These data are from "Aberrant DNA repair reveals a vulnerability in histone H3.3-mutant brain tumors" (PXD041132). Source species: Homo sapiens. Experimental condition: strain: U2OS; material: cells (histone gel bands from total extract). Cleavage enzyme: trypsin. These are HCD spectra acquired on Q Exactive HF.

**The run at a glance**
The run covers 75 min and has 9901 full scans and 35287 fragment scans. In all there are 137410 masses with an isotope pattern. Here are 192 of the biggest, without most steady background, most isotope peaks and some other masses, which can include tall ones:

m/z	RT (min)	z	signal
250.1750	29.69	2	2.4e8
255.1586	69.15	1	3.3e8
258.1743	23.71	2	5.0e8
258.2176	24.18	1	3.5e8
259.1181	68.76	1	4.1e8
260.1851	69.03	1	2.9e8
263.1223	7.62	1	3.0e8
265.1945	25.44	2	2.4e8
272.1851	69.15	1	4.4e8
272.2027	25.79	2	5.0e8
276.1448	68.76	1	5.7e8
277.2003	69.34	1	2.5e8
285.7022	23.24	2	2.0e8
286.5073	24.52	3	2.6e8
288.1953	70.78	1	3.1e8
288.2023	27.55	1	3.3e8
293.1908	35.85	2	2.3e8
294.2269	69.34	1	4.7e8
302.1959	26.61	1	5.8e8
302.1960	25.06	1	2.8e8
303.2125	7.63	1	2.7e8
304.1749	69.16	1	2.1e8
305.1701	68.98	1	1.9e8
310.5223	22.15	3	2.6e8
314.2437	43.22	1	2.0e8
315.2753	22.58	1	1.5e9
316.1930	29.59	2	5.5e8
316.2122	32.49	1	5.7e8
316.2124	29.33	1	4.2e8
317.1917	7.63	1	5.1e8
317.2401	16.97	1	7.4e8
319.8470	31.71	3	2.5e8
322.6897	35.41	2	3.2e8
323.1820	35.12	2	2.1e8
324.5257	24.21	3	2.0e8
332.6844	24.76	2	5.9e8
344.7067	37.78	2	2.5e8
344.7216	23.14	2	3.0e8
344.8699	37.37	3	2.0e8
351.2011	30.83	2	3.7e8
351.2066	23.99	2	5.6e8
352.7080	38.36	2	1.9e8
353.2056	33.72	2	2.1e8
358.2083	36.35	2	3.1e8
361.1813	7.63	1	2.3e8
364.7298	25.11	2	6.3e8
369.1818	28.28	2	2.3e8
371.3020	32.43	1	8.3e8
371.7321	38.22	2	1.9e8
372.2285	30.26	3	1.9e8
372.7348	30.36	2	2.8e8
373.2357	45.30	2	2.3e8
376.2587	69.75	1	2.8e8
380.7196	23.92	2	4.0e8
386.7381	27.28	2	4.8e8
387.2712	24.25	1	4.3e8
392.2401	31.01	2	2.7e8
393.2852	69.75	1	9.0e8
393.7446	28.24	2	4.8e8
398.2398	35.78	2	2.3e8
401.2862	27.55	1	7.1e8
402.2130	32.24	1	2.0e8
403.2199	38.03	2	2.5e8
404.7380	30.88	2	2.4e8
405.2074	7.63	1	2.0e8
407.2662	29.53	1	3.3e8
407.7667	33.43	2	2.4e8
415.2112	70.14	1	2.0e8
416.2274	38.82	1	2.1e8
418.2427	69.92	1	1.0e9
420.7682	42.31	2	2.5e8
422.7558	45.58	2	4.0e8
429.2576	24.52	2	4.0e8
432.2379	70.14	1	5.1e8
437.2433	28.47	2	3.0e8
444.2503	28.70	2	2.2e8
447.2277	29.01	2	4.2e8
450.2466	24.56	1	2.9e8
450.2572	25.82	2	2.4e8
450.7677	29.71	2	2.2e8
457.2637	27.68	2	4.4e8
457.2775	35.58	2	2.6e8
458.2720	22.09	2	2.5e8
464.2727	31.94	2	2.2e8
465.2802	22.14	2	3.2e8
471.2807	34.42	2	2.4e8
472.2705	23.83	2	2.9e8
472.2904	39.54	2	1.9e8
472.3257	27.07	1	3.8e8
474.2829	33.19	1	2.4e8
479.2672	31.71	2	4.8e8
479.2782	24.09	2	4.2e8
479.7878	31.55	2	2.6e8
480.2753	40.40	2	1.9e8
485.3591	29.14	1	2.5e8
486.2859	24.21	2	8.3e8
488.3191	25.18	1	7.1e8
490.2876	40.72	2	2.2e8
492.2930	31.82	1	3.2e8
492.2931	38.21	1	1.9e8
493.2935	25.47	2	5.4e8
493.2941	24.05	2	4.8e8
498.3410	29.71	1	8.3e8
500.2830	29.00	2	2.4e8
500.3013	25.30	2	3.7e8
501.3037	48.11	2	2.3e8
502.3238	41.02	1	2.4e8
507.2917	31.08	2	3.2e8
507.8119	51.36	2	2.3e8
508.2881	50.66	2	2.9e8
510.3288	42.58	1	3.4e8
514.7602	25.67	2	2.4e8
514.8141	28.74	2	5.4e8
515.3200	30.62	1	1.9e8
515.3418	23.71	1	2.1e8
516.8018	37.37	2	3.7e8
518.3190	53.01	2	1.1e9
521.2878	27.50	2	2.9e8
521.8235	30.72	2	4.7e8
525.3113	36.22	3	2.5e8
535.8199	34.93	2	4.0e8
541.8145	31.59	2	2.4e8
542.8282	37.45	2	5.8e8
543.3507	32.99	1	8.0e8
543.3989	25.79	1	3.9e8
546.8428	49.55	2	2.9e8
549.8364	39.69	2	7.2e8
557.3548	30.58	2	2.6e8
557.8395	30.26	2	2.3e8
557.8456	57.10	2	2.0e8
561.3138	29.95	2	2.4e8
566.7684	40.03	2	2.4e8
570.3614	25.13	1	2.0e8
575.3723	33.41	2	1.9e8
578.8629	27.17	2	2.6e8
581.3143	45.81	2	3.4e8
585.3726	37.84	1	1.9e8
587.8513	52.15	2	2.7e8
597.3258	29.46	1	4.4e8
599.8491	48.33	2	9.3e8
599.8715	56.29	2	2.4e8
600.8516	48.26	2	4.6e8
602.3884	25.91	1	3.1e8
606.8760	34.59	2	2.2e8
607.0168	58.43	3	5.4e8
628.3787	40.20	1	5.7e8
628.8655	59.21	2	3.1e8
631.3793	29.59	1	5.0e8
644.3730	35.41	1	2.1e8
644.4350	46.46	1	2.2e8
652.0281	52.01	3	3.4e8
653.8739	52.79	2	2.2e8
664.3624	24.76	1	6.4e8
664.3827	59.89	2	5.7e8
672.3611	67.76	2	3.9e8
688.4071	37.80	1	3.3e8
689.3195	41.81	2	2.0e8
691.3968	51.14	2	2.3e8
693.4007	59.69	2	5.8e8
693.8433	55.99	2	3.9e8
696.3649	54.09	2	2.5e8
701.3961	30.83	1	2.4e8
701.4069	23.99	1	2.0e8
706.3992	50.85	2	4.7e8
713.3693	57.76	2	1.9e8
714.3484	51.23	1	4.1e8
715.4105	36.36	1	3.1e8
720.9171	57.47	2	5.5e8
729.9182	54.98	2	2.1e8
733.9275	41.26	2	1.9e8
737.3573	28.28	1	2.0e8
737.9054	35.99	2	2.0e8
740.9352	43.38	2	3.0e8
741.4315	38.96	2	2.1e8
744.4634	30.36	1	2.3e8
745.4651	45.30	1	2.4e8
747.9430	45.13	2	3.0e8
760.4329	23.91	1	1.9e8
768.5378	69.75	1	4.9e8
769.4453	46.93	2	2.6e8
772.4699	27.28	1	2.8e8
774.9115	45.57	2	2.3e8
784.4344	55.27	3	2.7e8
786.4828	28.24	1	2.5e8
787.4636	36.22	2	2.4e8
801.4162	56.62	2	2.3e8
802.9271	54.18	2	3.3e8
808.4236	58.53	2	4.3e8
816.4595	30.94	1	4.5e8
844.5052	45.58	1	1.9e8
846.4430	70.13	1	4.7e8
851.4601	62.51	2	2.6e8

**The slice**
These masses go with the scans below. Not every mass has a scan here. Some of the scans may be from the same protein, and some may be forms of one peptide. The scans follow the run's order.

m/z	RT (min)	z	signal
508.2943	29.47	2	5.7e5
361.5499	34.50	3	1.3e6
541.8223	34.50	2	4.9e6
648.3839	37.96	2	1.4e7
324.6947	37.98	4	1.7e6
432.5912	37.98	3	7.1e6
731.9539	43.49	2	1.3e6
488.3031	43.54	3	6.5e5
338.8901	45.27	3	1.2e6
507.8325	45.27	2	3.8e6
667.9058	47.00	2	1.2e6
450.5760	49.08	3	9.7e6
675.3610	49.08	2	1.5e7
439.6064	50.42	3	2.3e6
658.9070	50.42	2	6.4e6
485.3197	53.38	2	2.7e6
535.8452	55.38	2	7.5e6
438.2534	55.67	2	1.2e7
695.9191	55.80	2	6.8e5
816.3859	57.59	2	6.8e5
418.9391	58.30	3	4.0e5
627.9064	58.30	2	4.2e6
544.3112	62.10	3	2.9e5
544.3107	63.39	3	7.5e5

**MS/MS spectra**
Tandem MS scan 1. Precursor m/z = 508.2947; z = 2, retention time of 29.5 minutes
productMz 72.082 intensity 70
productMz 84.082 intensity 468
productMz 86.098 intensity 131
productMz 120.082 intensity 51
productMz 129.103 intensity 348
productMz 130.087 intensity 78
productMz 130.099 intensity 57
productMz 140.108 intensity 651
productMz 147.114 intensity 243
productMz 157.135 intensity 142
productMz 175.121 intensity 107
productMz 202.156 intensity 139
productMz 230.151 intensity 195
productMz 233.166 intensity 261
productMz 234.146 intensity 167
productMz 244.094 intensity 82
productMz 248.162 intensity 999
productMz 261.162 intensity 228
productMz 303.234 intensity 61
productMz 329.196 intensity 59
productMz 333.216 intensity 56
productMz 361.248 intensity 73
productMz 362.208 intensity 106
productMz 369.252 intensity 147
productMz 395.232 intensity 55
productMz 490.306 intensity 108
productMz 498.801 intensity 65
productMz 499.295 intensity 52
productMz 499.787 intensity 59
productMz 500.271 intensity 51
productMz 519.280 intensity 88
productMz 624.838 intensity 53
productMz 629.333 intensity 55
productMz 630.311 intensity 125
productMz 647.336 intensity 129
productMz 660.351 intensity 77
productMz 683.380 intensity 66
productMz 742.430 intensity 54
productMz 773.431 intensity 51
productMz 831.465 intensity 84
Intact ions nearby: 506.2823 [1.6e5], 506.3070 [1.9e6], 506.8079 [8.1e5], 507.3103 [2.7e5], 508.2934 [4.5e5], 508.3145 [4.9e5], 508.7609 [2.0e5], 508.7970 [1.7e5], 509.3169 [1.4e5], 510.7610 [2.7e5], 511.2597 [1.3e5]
Peaks accounted for: V immonium 72.082; K-NH3 immonium 84.082; y1-H2O 129.103; y1-NH3 130.087; y1 147.114; a1 157.135; y2 234.146; y3 333.216; b2 369.252; parent-H2O++ 499.295; parent-NH3++ 499.787; y5 519.280; y6-H2O 629.333; y6-NH3 630.311; y6 647.336; b5 683.380; y7 831.465
Best match: K(+56.03)K(+56.03)QGEVSK (very likely)
Source protein: Core histone macro-H2A.1 (MACROH2A1, O75367)

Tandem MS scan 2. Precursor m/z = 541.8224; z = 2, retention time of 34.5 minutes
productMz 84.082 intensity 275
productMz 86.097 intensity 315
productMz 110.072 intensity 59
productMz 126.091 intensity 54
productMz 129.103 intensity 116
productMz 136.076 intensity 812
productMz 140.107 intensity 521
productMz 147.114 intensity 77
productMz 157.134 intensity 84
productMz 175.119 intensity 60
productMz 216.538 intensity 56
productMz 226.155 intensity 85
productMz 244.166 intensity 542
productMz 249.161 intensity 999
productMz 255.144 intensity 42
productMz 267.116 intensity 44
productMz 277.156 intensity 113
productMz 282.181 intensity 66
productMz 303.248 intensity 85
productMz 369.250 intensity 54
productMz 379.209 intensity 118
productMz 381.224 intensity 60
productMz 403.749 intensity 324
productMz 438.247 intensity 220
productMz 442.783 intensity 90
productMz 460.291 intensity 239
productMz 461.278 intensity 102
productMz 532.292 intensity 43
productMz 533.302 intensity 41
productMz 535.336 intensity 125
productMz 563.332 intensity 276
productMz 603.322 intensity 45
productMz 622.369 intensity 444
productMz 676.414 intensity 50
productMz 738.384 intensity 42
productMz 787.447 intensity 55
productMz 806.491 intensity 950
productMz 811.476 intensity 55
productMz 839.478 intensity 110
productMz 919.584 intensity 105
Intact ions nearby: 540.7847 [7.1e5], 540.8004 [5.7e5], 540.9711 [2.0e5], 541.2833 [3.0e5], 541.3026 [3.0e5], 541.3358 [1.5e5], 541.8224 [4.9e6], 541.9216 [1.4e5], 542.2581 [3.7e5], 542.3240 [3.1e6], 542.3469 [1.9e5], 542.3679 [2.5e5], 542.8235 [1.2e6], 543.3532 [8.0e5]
Peaks accounted for: K-NH3 immonium 84.082; L/I immonium 86.097; H immonium 110.072; y1-H2O 129.103; Y immonium 136.076; y1 147.114; y2-H2O 226.155; y2 244.166; a2 249.161; b2 277.156; int K(+56.03)K(+56.03) 369.250; int K(+56.03)GH 379.209; y3 381.224; y6++ 403.749; y4 438.247; y7++ 460.291; b3 461.278; int K(+56.03)K(+56.03)GH 563.332; y5 622.369; y6 806.491; b6 839.478; y7 919.584
Best match: YIK(+56.03)K(+56.03)GHPK (very likely)
Source protein: Core histone macro-H2A.1 (MACROH2A1, O75367)

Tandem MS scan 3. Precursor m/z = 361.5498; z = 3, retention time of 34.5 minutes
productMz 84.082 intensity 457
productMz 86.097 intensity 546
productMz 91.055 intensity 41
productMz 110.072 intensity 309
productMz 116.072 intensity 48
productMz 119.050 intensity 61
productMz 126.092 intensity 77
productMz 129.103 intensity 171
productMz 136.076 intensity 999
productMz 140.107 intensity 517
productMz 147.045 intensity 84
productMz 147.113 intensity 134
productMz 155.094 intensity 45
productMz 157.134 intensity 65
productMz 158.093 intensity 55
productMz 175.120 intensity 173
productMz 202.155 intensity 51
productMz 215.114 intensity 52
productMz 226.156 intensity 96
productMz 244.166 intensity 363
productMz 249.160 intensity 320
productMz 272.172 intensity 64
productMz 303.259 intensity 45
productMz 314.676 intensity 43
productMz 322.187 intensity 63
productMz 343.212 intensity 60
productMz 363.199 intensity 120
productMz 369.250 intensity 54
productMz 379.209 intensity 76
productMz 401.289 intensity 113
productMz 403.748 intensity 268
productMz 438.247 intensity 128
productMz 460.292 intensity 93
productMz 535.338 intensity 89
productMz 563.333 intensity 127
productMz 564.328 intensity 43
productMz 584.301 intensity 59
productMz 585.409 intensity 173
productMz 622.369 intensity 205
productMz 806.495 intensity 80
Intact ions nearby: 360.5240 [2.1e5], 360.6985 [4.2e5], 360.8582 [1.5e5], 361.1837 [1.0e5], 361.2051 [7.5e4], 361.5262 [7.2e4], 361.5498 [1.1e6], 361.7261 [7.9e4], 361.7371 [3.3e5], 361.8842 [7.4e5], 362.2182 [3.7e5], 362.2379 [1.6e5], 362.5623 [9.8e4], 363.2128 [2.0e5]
Same neutral mass as scan 2, at another charge and at about the same time. The peaks in common include that scan's y1, y2, y4, y5, y6, y6++ and y7++.
Peaks accounted for: K-NH3 immonium 84.082; L/I immonium 86.097; H immonium 110.072; y1-H2O 129.103; Y immonium 136.076; y1 147.113; y2-H2O 226.156; y2 244.166; a2 249.160; int K(+56.03)K(+56.03) 369.250; int K(+56.03)GH 379.209; y6++ 403.748; y4 438.247; y7++ 460.292; int K(+56.03)K(+56.03)GH 563.333; y5 622.369; y6 806.495
Best match: YIK(+56.03)K(+56.03)GHPK (very likely)
Source protein: Core histone macro-H2A.1 (MACROH2A1, O75367)

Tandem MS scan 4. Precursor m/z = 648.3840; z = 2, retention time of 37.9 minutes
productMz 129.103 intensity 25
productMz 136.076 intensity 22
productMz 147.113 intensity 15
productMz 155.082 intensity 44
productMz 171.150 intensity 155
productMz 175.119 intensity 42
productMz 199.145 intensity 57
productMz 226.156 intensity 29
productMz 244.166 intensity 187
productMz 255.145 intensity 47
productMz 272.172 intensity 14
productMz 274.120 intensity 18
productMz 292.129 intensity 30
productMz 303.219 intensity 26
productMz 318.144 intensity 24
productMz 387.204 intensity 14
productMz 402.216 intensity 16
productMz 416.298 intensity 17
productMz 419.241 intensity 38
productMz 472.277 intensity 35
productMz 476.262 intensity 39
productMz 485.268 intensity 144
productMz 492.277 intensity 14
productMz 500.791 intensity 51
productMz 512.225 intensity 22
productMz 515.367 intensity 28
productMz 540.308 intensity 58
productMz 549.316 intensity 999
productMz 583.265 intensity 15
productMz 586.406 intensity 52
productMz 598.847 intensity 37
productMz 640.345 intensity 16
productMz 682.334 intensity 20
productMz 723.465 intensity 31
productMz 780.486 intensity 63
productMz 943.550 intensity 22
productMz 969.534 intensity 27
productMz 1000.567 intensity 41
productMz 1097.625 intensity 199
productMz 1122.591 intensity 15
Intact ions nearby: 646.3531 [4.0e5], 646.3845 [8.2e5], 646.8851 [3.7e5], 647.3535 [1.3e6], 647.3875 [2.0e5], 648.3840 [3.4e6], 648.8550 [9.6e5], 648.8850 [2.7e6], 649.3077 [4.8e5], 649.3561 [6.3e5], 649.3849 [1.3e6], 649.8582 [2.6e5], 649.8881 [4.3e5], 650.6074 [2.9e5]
Peaks accounted for: y1-H2O 129.103; Y immonium 136.076; y1 147.113; int PG 155.082; a2 171.150; b2 199.145; y2 303.219; int PGY 318.144; y3 416.298; y8++ 472.277; y9-NH3++ 492.277; y9++ 500.791; int PGYGH 512.225; y4 515.367; y10++ 549.316; int PGYGHA 583.265; y5 586.406; y11++ 598.847; y6 723.465; y7 780.486; y8 943.550; y9 1000.567; y10 1097.625
Best match: VVPGYGHAVLRK (near certain)
Source protein: Citrate synthase, mitochondrial (CS, O75390)

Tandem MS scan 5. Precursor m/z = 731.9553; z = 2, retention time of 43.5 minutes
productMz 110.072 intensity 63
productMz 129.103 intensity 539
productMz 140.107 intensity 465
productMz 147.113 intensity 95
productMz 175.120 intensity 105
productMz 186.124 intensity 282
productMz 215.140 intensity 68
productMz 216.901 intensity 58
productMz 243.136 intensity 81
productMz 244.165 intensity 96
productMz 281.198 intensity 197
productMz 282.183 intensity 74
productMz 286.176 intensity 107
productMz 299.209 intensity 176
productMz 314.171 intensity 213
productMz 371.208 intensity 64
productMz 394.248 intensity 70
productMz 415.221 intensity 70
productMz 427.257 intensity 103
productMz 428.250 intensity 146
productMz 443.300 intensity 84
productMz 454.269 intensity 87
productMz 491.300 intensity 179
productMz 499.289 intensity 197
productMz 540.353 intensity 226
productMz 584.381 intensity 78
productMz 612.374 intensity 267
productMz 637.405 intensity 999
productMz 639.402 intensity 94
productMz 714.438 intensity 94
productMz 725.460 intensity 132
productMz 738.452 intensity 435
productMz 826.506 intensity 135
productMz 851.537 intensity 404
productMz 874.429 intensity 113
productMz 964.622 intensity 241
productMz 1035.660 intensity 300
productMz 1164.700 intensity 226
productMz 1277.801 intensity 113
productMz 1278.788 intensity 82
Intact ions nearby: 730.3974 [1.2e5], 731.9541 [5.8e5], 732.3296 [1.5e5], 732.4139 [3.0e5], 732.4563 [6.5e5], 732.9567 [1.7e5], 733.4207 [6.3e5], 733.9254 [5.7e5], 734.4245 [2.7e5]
Peaks accounted for: y1-H2O 129.103; y1 147.113; b2 186.124; int IT 215.140; int LE 243.136; b3-H2O 281.198; b3-NH3 282.183; b3 299.209; int LEA 314.171; int PPAK 394.248; int LEAI 427.257; b4 428.250; y4 443.300; int PPPAK 491.300; b5 499.289; y5 540.353; a6 584.381; b6 612.374; y6 637.405; y12++ 639.402; b7 725.460; y7 738.452; b8 826.506; y8 851.537; y9 964.622; y10 1035.660; y11 1164.700
Best match: GKLEAIITPPPAKK (near certain)
Source protein: Core histone macro-H2A.1 (MACROH2A1, O75367)

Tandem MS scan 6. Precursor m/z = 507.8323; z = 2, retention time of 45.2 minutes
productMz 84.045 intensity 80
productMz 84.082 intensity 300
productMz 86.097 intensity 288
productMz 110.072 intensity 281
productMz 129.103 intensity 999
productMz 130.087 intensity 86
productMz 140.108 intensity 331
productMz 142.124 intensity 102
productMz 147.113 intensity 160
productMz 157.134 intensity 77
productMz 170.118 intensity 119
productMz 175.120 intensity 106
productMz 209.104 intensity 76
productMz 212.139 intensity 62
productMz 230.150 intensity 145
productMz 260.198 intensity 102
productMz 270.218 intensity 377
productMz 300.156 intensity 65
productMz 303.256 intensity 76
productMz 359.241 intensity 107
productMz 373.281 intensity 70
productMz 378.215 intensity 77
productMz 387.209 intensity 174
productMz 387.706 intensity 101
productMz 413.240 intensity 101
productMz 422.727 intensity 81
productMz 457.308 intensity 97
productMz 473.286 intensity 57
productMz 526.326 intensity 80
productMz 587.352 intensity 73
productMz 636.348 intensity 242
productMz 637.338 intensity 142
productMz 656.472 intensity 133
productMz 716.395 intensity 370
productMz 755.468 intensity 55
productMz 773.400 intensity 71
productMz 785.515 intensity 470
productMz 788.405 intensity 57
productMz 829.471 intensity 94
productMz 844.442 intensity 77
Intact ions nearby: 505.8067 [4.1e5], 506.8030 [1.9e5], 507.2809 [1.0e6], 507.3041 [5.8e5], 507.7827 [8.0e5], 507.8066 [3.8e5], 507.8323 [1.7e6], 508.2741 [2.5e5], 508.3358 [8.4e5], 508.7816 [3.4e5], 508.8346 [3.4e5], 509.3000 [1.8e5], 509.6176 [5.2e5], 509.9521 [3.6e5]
Peaks accounted for: E-H2O immonium 84.045; K-NH3 immonium 84.082; L/I immonium 86.097; y1-H2O 129.103; y1-NH3 130.087; y1 147.113; b2-H2O 212.139; b2 230.150; y2 260.198; int EAV 300.156; y3 373.281; int EAVL 413.240; y8++ 457.308; y6 656.472; b7 755.468; y7 785.515
Best match: TKEAVLLLK (near certain)
Source protein: Large ribosomal subunit protein uL4 (RPL4, P36578)

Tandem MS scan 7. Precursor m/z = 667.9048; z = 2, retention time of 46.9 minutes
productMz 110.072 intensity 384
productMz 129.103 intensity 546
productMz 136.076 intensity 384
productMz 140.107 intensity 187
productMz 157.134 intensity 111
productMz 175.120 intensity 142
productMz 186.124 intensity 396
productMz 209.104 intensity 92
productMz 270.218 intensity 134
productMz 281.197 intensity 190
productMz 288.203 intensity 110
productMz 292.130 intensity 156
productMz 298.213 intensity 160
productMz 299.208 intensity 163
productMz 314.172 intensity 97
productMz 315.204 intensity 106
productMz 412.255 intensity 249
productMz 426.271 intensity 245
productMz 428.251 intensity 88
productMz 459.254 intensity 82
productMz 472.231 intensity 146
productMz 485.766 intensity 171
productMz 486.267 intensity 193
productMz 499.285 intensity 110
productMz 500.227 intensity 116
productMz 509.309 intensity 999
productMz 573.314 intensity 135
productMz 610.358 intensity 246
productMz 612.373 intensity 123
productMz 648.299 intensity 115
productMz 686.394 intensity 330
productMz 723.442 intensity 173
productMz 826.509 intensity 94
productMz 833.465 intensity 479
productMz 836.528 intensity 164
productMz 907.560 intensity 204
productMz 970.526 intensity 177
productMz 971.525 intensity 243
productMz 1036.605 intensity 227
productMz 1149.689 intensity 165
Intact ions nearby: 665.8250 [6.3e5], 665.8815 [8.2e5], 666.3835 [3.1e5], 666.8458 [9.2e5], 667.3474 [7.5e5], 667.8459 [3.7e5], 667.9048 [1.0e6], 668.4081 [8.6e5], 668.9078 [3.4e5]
Compared with scan 5, this peptide measures about 128.10 Da lighter. Recurring here: that scan's b2, b3, b4, b5, b6 and b8. Shifted by that mass: scan 5's y4 to 315.204 (y3 here), y5 to 412.255 (y4 here), y6 to 509.309 (y5 here), y7 to 610.358 (y6 here), y8 to 723.442 (y7 here).
Peaks accounted for: y1-H2O 129.103; b2 186.124; b3-H2O 281.197; int AII 298.213; b3 299.208; int LEA 314.172; y3 315.204; y4 412.255; b4 428.251; b5 499.285; y5 509.309; y6 610.358; b6 612.373; y7 723.442; b8 826.509; y8 836.528; y9 907.560; y10 1036.605; y11 1149.689
Best match: GKLEAIITPPPAK (near certain)
Source protein: Core histone macro-H2A.1 (MACROH2A1, O75367)

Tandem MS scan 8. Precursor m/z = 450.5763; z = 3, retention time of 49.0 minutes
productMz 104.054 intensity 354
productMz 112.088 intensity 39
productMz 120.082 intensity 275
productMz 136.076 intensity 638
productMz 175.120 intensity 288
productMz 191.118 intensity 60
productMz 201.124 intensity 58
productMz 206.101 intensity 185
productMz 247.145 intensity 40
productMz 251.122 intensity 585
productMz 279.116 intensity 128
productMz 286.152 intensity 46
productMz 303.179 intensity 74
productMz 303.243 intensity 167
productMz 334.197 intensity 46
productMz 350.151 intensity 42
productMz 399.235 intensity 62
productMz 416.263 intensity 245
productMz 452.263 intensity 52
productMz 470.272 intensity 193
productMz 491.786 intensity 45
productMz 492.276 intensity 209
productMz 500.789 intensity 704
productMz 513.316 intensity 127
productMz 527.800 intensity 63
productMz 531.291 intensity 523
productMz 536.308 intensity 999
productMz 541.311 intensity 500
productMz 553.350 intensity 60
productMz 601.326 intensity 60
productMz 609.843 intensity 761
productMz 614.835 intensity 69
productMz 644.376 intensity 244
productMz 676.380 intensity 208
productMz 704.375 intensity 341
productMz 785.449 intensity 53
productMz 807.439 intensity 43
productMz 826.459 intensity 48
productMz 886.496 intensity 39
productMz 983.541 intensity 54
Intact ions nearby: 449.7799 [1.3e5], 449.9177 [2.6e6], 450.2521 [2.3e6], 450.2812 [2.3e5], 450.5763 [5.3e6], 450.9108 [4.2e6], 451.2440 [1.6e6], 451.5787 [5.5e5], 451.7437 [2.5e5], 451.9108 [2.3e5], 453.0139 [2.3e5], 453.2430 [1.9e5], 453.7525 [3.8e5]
Peaks accounted for: M immonium 104.054; R-NH3 immonium 112.088; F immonium 120.082; y1 175.120; a2 251.122; b2 279.116; y7+++ 334.197; b3 350.151; y6++ 452.263; y7-H2O++ 491.786; y7-NH3++ 492.276; y7++ 500.789; y8-NH3++ 527.800; y8++ 536.308; y4-NH3 601.326; y9++ 609.843; y5-NH3 785.449; int PTK(+56.03)TWR 826.459; y6-NH3 886.496; y7-NH3 983.541
Best match: MFAPTK(+56.03)TWRR (very likely)
Source protein: Large ribosomal subunit protein uL4 (RPL4, P36578)

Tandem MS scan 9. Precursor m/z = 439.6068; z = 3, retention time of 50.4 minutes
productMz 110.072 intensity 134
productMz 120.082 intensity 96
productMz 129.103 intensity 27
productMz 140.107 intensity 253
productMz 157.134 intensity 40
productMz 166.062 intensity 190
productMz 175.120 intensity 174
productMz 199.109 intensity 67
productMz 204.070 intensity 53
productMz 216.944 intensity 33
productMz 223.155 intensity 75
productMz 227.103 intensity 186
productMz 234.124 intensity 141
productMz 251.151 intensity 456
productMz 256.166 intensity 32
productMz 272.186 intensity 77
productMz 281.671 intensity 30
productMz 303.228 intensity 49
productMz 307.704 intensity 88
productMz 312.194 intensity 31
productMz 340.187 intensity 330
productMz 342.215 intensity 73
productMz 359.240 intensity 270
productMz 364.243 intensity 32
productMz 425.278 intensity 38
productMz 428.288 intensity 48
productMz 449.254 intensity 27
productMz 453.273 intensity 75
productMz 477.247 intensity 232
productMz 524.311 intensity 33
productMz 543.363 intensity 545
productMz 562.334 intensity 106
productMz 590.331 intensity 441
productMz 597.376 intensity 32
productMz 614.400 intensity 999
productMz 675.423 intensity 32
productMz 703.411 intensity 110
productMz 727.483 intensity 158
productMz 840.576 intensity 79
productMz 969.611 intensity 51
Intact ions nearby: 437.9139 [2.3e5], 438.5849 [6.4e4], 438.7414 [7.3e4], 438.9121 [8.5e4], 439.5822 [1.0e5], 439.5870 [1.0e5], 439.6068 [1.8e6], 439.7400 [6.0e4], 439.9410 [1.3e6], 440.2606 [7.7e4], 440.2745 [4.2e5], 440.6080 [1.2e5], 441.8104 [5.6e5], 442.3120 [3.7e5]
Peaks accounted for: H immonium 110.072; y1 175.120; int PE-CO 199.109; a2 223.155; int PE 227.103; b2 251.151; int AK(+56.03) 256.166; y3++ 272.186; y4++ 307.704; int PEL 340.187; y2-NH3 342.215; y2 359.240; y5++ 364.243; a4 449.254; int PELL 453.273; b4 477.247; int PELLA 524.311; y3 543.363; a5 562.334; b5 590.331; y4-NH3 597.376; y4 614.400; a6 675.423; b6 703.411; y5 727.483; y6 840.576; y7 969.611
Best match: IHPELLAK(+56.03)K(+56.03)R (very likely)
Source protein: Core histone macro-H2A.1 (MACROH2A1, O75367) (or a close relative)

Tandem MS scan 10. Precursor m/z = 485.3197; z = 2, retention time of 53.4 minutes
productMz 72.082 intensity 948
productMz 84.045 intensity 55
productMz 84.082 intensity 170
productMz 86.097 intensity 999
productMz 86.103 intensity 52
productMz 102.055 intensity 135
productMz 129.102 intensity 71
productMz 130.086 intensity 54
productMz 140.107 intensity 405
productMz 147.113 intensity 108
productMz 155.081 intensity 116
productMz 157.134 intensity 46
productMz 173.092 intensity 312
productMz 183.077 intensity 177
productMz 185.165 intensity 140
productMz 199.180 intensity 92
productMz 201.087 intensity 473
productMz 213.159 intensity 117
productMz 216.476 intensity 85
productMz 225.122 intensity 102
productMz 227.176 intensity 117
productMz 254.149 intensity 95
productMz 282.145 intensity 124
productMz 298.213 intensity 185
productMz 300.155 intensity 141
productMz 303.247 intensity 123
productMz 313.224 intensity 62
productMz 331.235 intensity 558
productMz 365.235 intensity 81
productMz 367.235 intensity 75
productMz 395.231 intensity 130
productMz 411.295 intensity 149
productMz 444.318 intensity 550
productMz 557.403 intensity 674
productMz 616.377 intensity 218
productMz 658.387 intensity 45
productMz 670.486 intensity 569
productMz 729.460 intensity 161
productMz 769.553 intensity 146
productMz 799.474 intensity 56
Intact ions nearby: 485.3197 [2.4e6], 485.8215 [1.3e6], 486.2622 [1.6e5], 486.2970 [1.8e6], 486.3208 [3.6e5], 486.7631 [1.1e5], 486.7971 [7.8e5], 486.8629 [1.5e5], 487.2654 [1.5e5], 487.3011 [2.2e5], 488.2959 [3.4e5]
Peaks accounted for: V immonium 72.082; E-H2O immonium 84.045; K-NH3 immonium 84.082; L/I immonium 86.097; a1 102.055; y1-H2O 129.102; y1-NH3 130.086; y1 147.113; a2 173.092; b2-H2O 183.077; int VL-CO 185.165; int LL-CO 199.180; b2 201.087; int VL 213.159; int LL 227.176; b3-H2O 282.145; int LK(+56.03) 298.213; b3 300.155; y2-H2O 313.224; y2 331.235; b4-H2O 395.231; int LLK(+56.03) 411.295; y3 444.318; y4 557.403; y5 670.486; y6 769.553
Best match: EAVLLLK(+56.03)K (very likely)
Source protein: Large ribosomal subunit protein uL4 (RPL4, P36578)

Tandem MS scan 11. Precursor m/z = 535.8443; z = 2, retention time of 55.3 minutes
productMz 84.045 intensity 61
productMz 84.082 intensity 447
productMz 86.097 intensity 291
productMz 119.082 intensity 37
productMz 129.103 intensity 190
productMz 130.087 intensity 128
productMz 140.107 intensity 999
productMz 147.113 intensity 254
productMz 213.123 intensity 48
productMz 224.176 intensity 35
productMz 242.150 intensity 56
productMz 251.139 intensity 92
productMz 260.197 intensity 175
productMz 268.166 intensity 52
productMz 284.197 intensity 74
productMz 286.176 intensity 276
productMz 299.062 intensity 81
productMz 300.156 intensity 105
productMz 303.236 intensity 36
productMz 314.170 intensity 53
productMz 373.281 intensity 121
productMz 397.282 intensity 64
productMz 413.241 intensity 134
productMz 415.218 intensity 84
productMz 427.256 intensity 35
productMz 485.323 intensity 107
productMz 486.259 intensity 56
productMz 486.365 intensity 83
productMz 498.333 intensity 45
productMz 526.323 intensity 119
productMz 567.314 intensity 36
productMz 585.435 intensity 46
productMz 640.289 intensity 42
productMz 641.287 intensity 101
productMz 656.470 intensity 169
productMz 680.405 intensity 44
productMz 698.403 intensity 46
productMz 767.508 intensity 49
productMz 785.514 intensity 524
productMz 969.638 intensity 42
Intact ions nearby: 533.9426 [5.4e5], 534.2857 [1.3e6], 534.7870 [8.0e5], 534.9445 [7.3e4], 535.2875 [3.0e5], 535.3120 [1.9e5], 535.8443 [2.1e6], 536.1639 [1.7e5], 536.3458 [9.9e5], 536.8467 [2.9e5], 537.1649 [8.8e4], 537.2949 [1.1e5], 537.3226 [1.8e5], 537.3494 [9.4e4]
Compared with scan 6, this peptide measures about 56.02 Da heavier. Recurring here: scan 6's y1, y2, y3, y6 and y7. Moved by the same mass, divided by the ion's charge: that scan's b2 to 286.176, y8++ to 485.323.
Peaks accounted for: E-H2O immonium 84.045; K-NH3 immonium 84.082; L/I immonium 86.097; y1-H2O 129.103; y1-NH3 130.087; y1 147.113; y2 260.197; b2-H2O 268.166; int AVL 284.197; b2 286.176; int EAV 300.156; int K(+56.03)E 314.170; y3 373.281; int AVLL 397.282; int EAVL 413.241; b3 415.218; y8++ 485.323; b4 486.259; y4 486.365; b5-H2O 567.314; y5 585.435; y6 656.470; b6-H2O 680.405; b6 698.403; y7-H2O 767.508; y7 785.514; y8 969.638
Best match: TK(+56.03)EAVLLLK (very likely)
Source protein: Large ribosomal subunit protein uL4 (RPL4, P36578)

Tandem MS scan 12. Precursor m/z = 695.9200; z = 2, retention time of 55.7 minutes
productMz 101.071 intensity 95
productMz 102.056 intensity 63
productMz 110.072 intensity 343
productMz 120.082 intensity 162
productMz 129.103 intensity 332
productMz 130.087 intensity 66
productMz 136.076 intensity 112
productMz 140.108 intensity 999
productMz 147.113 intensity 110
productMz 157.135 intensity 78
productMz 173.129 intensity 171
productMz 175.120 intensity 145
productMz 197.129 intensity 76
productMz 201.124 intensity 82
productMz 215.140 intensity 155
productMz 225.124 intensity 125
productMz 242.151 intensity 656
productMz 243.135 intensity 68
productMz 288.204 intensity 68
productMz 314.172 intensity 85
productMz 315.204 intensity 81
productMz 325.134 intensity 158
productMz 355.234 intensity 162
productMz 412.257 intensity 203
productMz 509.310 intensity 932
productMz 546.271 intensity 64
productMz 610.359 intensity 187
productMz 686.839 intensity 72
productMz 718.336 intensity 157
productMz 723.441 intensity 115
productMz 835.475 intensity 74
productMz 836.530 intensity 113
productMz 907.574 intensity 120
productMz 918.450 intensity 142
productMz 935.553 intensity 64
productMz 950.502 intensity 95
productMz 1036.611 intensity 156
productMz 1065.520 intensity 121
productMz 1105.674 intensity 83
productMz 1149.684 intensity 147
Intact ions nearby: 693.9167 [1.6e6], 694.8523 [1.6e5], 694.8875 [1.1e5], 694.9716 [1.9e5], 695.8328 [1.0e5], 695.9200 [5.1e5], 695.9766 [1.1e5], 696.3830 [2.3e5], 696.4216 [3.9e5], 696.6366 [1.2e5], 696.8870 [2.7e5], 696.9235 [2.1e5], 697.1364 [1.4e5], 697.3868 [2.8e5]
Relative to scan 7, the neutral mass is about 56.03 Da heavier. The peaks in common include that scan's y4, y5, y6, y7, y8, y9, y10 and y11. Moved by the same mass: that scan's b2 to 242.151, b3 to 355.234.
Peaks accounted for: E immonium 102.056; y1-H2O 129.103; y1-NH3 130.087; y1 147.113; int IT-H2O 197.129; y2-NH3 201.124; int IT 215.140; b2-NH3 225.124; b2 242.151; int LE 243.135; int LEA 314.172; y3 315.204; b3 355.234; y4 412.257; y5 509.310; y6 610.359; y7 723.441; y8 836.530; y9 907.574; y10 1036.611; y11 1149.684
Best match: GK(+56.03)LEAIITPPPAK (very likely)
Source protein: Core histone macro-H2A.1 (MACROH2A1, O75367)

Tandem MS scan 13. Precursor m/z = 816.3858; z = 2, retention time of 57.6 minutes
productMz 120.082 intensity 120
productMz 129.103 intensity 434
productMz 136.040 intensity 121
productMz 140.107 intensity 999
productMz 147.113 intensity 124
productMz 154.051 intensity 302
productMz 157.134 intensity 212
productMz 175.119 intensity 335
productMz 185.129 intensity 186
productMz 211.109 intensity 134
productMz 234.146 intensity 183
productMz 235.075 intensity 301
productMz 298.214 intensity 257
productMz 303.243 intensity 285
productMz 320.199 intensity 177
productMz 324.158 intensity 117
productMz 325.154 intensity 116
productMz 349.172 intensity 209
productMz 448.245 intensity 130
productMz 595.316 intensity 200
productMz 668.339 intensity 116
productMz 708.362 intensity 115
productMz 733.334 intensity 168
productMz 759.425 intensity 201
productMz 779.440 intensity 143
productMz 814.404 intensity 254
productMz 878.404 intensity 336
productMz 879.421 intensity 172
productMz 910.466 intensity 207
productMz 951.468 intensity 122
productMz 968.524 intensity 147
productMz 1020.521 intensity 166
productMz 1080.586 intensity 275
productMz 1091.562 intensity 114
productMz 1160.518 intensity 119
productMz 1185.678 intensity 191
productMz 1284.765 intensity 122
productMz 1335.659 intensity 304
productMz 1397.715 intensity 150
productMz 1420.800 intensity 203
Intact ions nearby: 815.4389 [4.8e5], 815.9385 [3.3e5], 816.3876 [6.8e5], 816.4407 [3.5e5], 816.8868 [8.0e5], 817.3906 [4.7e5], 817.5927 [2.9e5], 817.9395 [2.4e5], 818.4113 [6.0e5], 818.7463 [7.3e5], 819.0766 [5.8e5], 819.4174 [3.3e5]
Peaks accounted for: F immonium 120.082; y1-H2O 129.103; y1 147.113; y2 234.146; b2 235.075; y3 349.172; y4 448.245; y5 595.316; y6 779.440; y7 910.466; y9 1080.586; y12 1397.715
Best match: SM(+15.99)STEGLMK(+56.03)FVDSK (very likely)
Source protein: Citrate synthase, mitochondrial (CS, O75390)

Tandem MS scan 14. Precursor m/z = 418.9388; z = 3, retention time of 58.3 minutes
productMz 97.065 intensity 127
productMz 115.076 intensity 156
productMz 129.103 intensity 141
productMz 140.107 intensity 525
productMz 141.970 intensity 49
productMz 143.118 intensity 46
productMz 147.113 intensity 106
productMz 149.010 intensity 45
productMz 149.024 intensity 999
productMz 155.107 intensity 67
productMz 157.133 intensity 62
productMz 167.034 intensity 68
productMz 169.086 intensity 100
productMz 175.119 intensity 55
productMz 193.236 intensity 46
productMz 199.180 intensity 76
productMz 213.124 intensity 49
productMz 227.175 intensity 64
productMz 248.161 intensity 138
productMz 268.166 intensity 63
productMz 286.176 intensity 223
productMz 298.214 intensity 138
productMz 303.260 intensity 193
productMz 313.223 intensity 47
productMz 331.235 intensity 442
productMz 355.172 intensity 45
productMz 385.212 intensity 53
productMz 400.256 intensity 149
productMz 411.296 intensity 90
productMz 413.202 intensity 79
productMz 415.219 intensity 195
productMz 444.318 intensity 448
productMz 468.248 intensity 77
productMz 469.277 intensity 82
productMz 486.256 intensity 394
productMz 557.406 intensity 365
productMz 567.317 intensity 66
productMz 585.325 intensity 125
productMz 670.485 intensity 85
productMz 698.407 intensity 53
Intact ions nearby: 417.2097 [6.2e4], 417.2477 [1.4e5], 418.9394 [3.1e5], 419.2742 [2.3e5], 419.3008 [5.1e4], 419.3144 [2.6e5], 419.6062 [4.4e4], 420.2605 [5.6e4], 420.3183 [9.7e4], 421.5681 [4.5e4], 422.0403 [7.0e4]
Relative to scan 11, this peptide measures about 184.12 Da heavier. Recurring here: that scan's b2, b3, b4, b6 and y1. Shifted by that mass: that scan's y2 to 444.318 (y3 here), y3 to 557.406 (y4 here), y4 to 670.485 (y5 here).
Peaks accounted for: y1-H2O 129.103; y1 147.113; int LL-CO 199.180; int LL 227.175; b2-H2O 268.166; b2 286.176; int LK(+56.03) 298.214; y2-H2O 313.223; y2 331.235; int LLK(+56.03) 411.296; b3 415.219; y3 444.318; b4-H2O 468.248; b4 486.256; y4 557.406; b5-H2O 567.317; b5 585.325; y5 670.485; b6 698.407
Best match: TK(+56.03)EAVLLLK(+56.03)K (very likely)
Source protein: Large ribosomal subunit protein uL4 (RPL4, P36578)

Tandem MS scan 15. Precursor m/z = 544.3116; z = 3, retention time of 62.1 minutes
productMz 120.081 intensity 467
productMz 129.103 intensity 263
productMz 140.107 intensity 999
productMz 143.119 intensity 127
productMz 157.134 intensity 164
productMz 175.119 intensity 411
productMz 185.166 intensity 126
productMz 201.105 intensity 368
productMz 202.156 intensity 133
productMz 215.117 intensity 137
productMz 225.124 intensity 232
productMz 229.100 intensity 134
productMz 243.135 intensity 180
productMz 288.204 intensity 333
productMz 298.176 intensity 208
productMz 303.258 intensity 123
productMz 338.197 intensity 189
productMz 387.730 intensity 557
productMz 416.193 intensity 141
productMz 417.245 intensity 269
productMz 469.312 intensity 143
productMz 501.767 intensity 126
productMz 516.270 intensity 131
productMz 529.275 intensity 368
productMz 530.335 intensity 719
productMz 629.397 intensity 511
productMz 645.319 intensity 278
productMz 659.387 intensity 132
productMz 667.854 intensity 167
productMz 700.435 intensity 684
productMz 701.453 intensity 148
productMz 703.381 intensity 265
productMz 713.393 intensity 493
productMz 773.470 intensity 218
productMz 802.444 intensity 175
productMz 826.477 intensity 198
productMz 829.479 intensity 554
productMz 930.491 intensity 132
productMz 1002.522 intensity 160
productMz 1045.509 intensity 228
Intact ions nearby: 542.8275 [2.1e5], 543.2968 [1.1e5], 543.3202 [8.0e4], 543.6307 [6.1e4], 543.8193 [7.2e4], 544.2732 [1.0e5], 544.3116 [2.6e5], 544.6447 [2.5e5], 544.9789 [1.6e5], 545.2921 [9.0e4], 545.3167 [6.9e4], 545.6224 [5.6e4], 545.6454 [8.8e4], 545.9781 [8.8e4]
Peaks accounted for: F immonium 120.081; y1 175.119; int LE-H2O 225.124; int LE 243.135; y2 288.204; y3 417.245; b9++ 501.767; y4 530.335; y5 629.397; y6 700.435; b6 703.381; b7 802.444; y7 829.479; b9 1002.522
Best match: KGGK(+56.03)EFVEAVLELR (likely); else K(+56.03)GGKEFVEAVLELR (long shot)
Source protein: Core histone macro-H2A.1 (MACROH2A1, O75367)

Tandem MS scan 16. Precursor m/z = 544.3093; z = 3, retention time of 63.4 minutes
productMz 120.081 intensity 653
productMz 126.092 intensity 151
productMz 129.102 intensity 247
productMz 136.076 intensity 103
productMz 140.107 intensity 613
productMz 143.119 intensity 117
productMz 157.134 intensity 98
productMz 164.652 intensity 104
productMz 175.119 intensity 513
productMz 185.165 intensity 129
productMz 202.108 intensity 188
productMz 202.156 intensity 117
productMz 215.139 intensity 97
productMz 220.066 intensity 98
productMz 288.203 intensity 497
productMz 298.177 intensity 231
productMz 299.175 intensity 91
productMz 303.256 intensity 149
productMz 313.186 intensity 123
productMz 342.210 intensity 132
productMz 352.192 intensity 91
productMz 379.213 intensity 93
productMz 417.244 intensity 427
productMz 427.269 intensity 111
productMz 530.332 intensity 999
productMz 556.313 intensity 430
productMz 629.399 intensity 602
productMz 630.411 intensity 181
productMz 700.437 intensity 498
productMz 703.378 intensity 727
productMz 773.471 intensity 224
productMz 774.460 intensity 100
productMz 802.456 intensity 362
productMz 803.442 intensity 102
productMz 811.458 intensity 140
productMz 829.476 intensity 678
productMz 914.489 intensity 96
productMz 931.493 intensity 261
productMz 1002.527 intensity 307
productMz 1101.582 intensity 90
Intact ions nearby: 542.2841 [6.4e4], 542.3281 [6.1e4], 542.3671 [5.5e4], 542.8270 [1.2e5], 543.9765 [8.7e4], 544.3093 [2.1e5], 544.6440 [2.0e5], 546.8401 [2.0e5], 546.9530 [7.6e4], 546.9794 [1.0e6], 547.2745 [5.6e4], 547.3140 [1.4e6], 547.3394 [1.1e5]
Peaks accounted for: F immonium 120.081; y1 175.119; y2 288.203; y6-NH3++ 342.210; b6++ 352.192; y3 417.244; b4 427.269; y4 530.332; b5 556.313; y5 629.399; y6 700.437; b6 703.378; b7 802.456; y7-H2O 811.458; y7 829.476; b8 931.493; b9 1002.527; b10 1101.582
Best match: KGGK(+56.03)EFVEAVLELR (very likely)
Source protein: Core histone macro-H2A.1 (MACROH2A1, O75367)

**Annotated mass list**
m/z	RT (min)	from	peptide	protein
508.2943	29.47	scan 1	K(+56.03)K(+56.03)QGEVSK	MACROH2A1
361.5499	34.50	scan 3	YIK(+56.03)K(+56.03)GHPK	MACROH2A1
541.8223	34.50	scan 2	YIK(+56.03)K(+56.03)GHPK	MACROH2A1
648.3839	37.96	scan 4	VVPGYGHAVLRK	CS
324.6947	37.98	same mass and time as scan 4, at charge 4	VVPGYGHAVLRK	CS
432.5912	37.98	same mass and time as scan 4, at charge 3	VVPGYGHAVLRK	CS
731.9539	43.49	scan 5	GKLEAIITPPPAKK	MACROH2A1
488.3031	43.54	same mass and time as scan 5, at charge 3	GKLEAIITPPPAKK	MACROH2A1
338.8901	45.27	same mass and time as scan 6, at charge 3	TKEAVLLLK	RPL4
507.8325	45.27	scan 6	TKEAVLLLK	RPL4
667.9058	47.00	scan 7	GKLEAIITPPPAK	MACROH2A1
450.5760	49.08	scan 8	MFAPTK(+56.03)TWRR	RPL4
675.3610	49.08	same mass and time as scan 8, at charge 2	MFAPTK(+56.03)TWRR	RPL4
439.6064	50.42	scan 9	IHPELLAK(+56.03)K(+56.03)R	MACROH2A1 (or a close relative)
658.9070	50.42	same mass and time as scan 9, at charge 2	IHPELLAK(+56.03)K(+56.03)R	MACROH2A1 (or a close relative)
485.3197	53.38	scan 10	EAVLLLK(+56.03)K	RPL4
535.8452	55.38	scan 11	TK(+56.03)EAVLLLK	RPL4
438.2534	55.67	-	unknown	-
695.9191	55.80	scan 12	GK(+56.03)LEAIITPPPAK	MACROH2A1
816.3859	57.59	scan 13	SM(+15.99)STEGLMK(+56.03)FVDSK	CS
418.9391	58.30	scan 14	TK(+56.03)EAVLLLK(+56.03)K	RPL4
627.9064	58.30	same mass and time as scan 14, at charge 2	TK(+56.03)EAVLLLK(+56.03)K	RPL4
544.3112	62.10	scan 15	KGGK(+56.03)EFVEAVLELR (site uncertain)	MACROH2A1
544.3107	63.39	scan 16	KGGK(+56.03)EFVEAVLELR	MACROH2A1

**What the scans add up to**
- Scans 1, 2, 3, 5, 7, 9, 12, 15 and 16: 6 peptides of Core histone macro-H2A.1 (MACROH2A1, O75367). These scans cover residues 31-38, 109-118, 122-135, 160-167 and 233-246 of its 369 residues. 1 of the peptides could also come from a close relative.
- Scans 4 and 13: 2 peptides of Citrate synthase, mitochondrial (CS, O75390). These scans cover residues 341-352 and 451-464 of its 466 residues.
- Scans 6, 8, 10, 11 and 14: 4 peptides of Large ribosomal subunit protein uL4 (RPL4, P36578). These scans cover residues 101-110 and 164-173 of its 427 residues.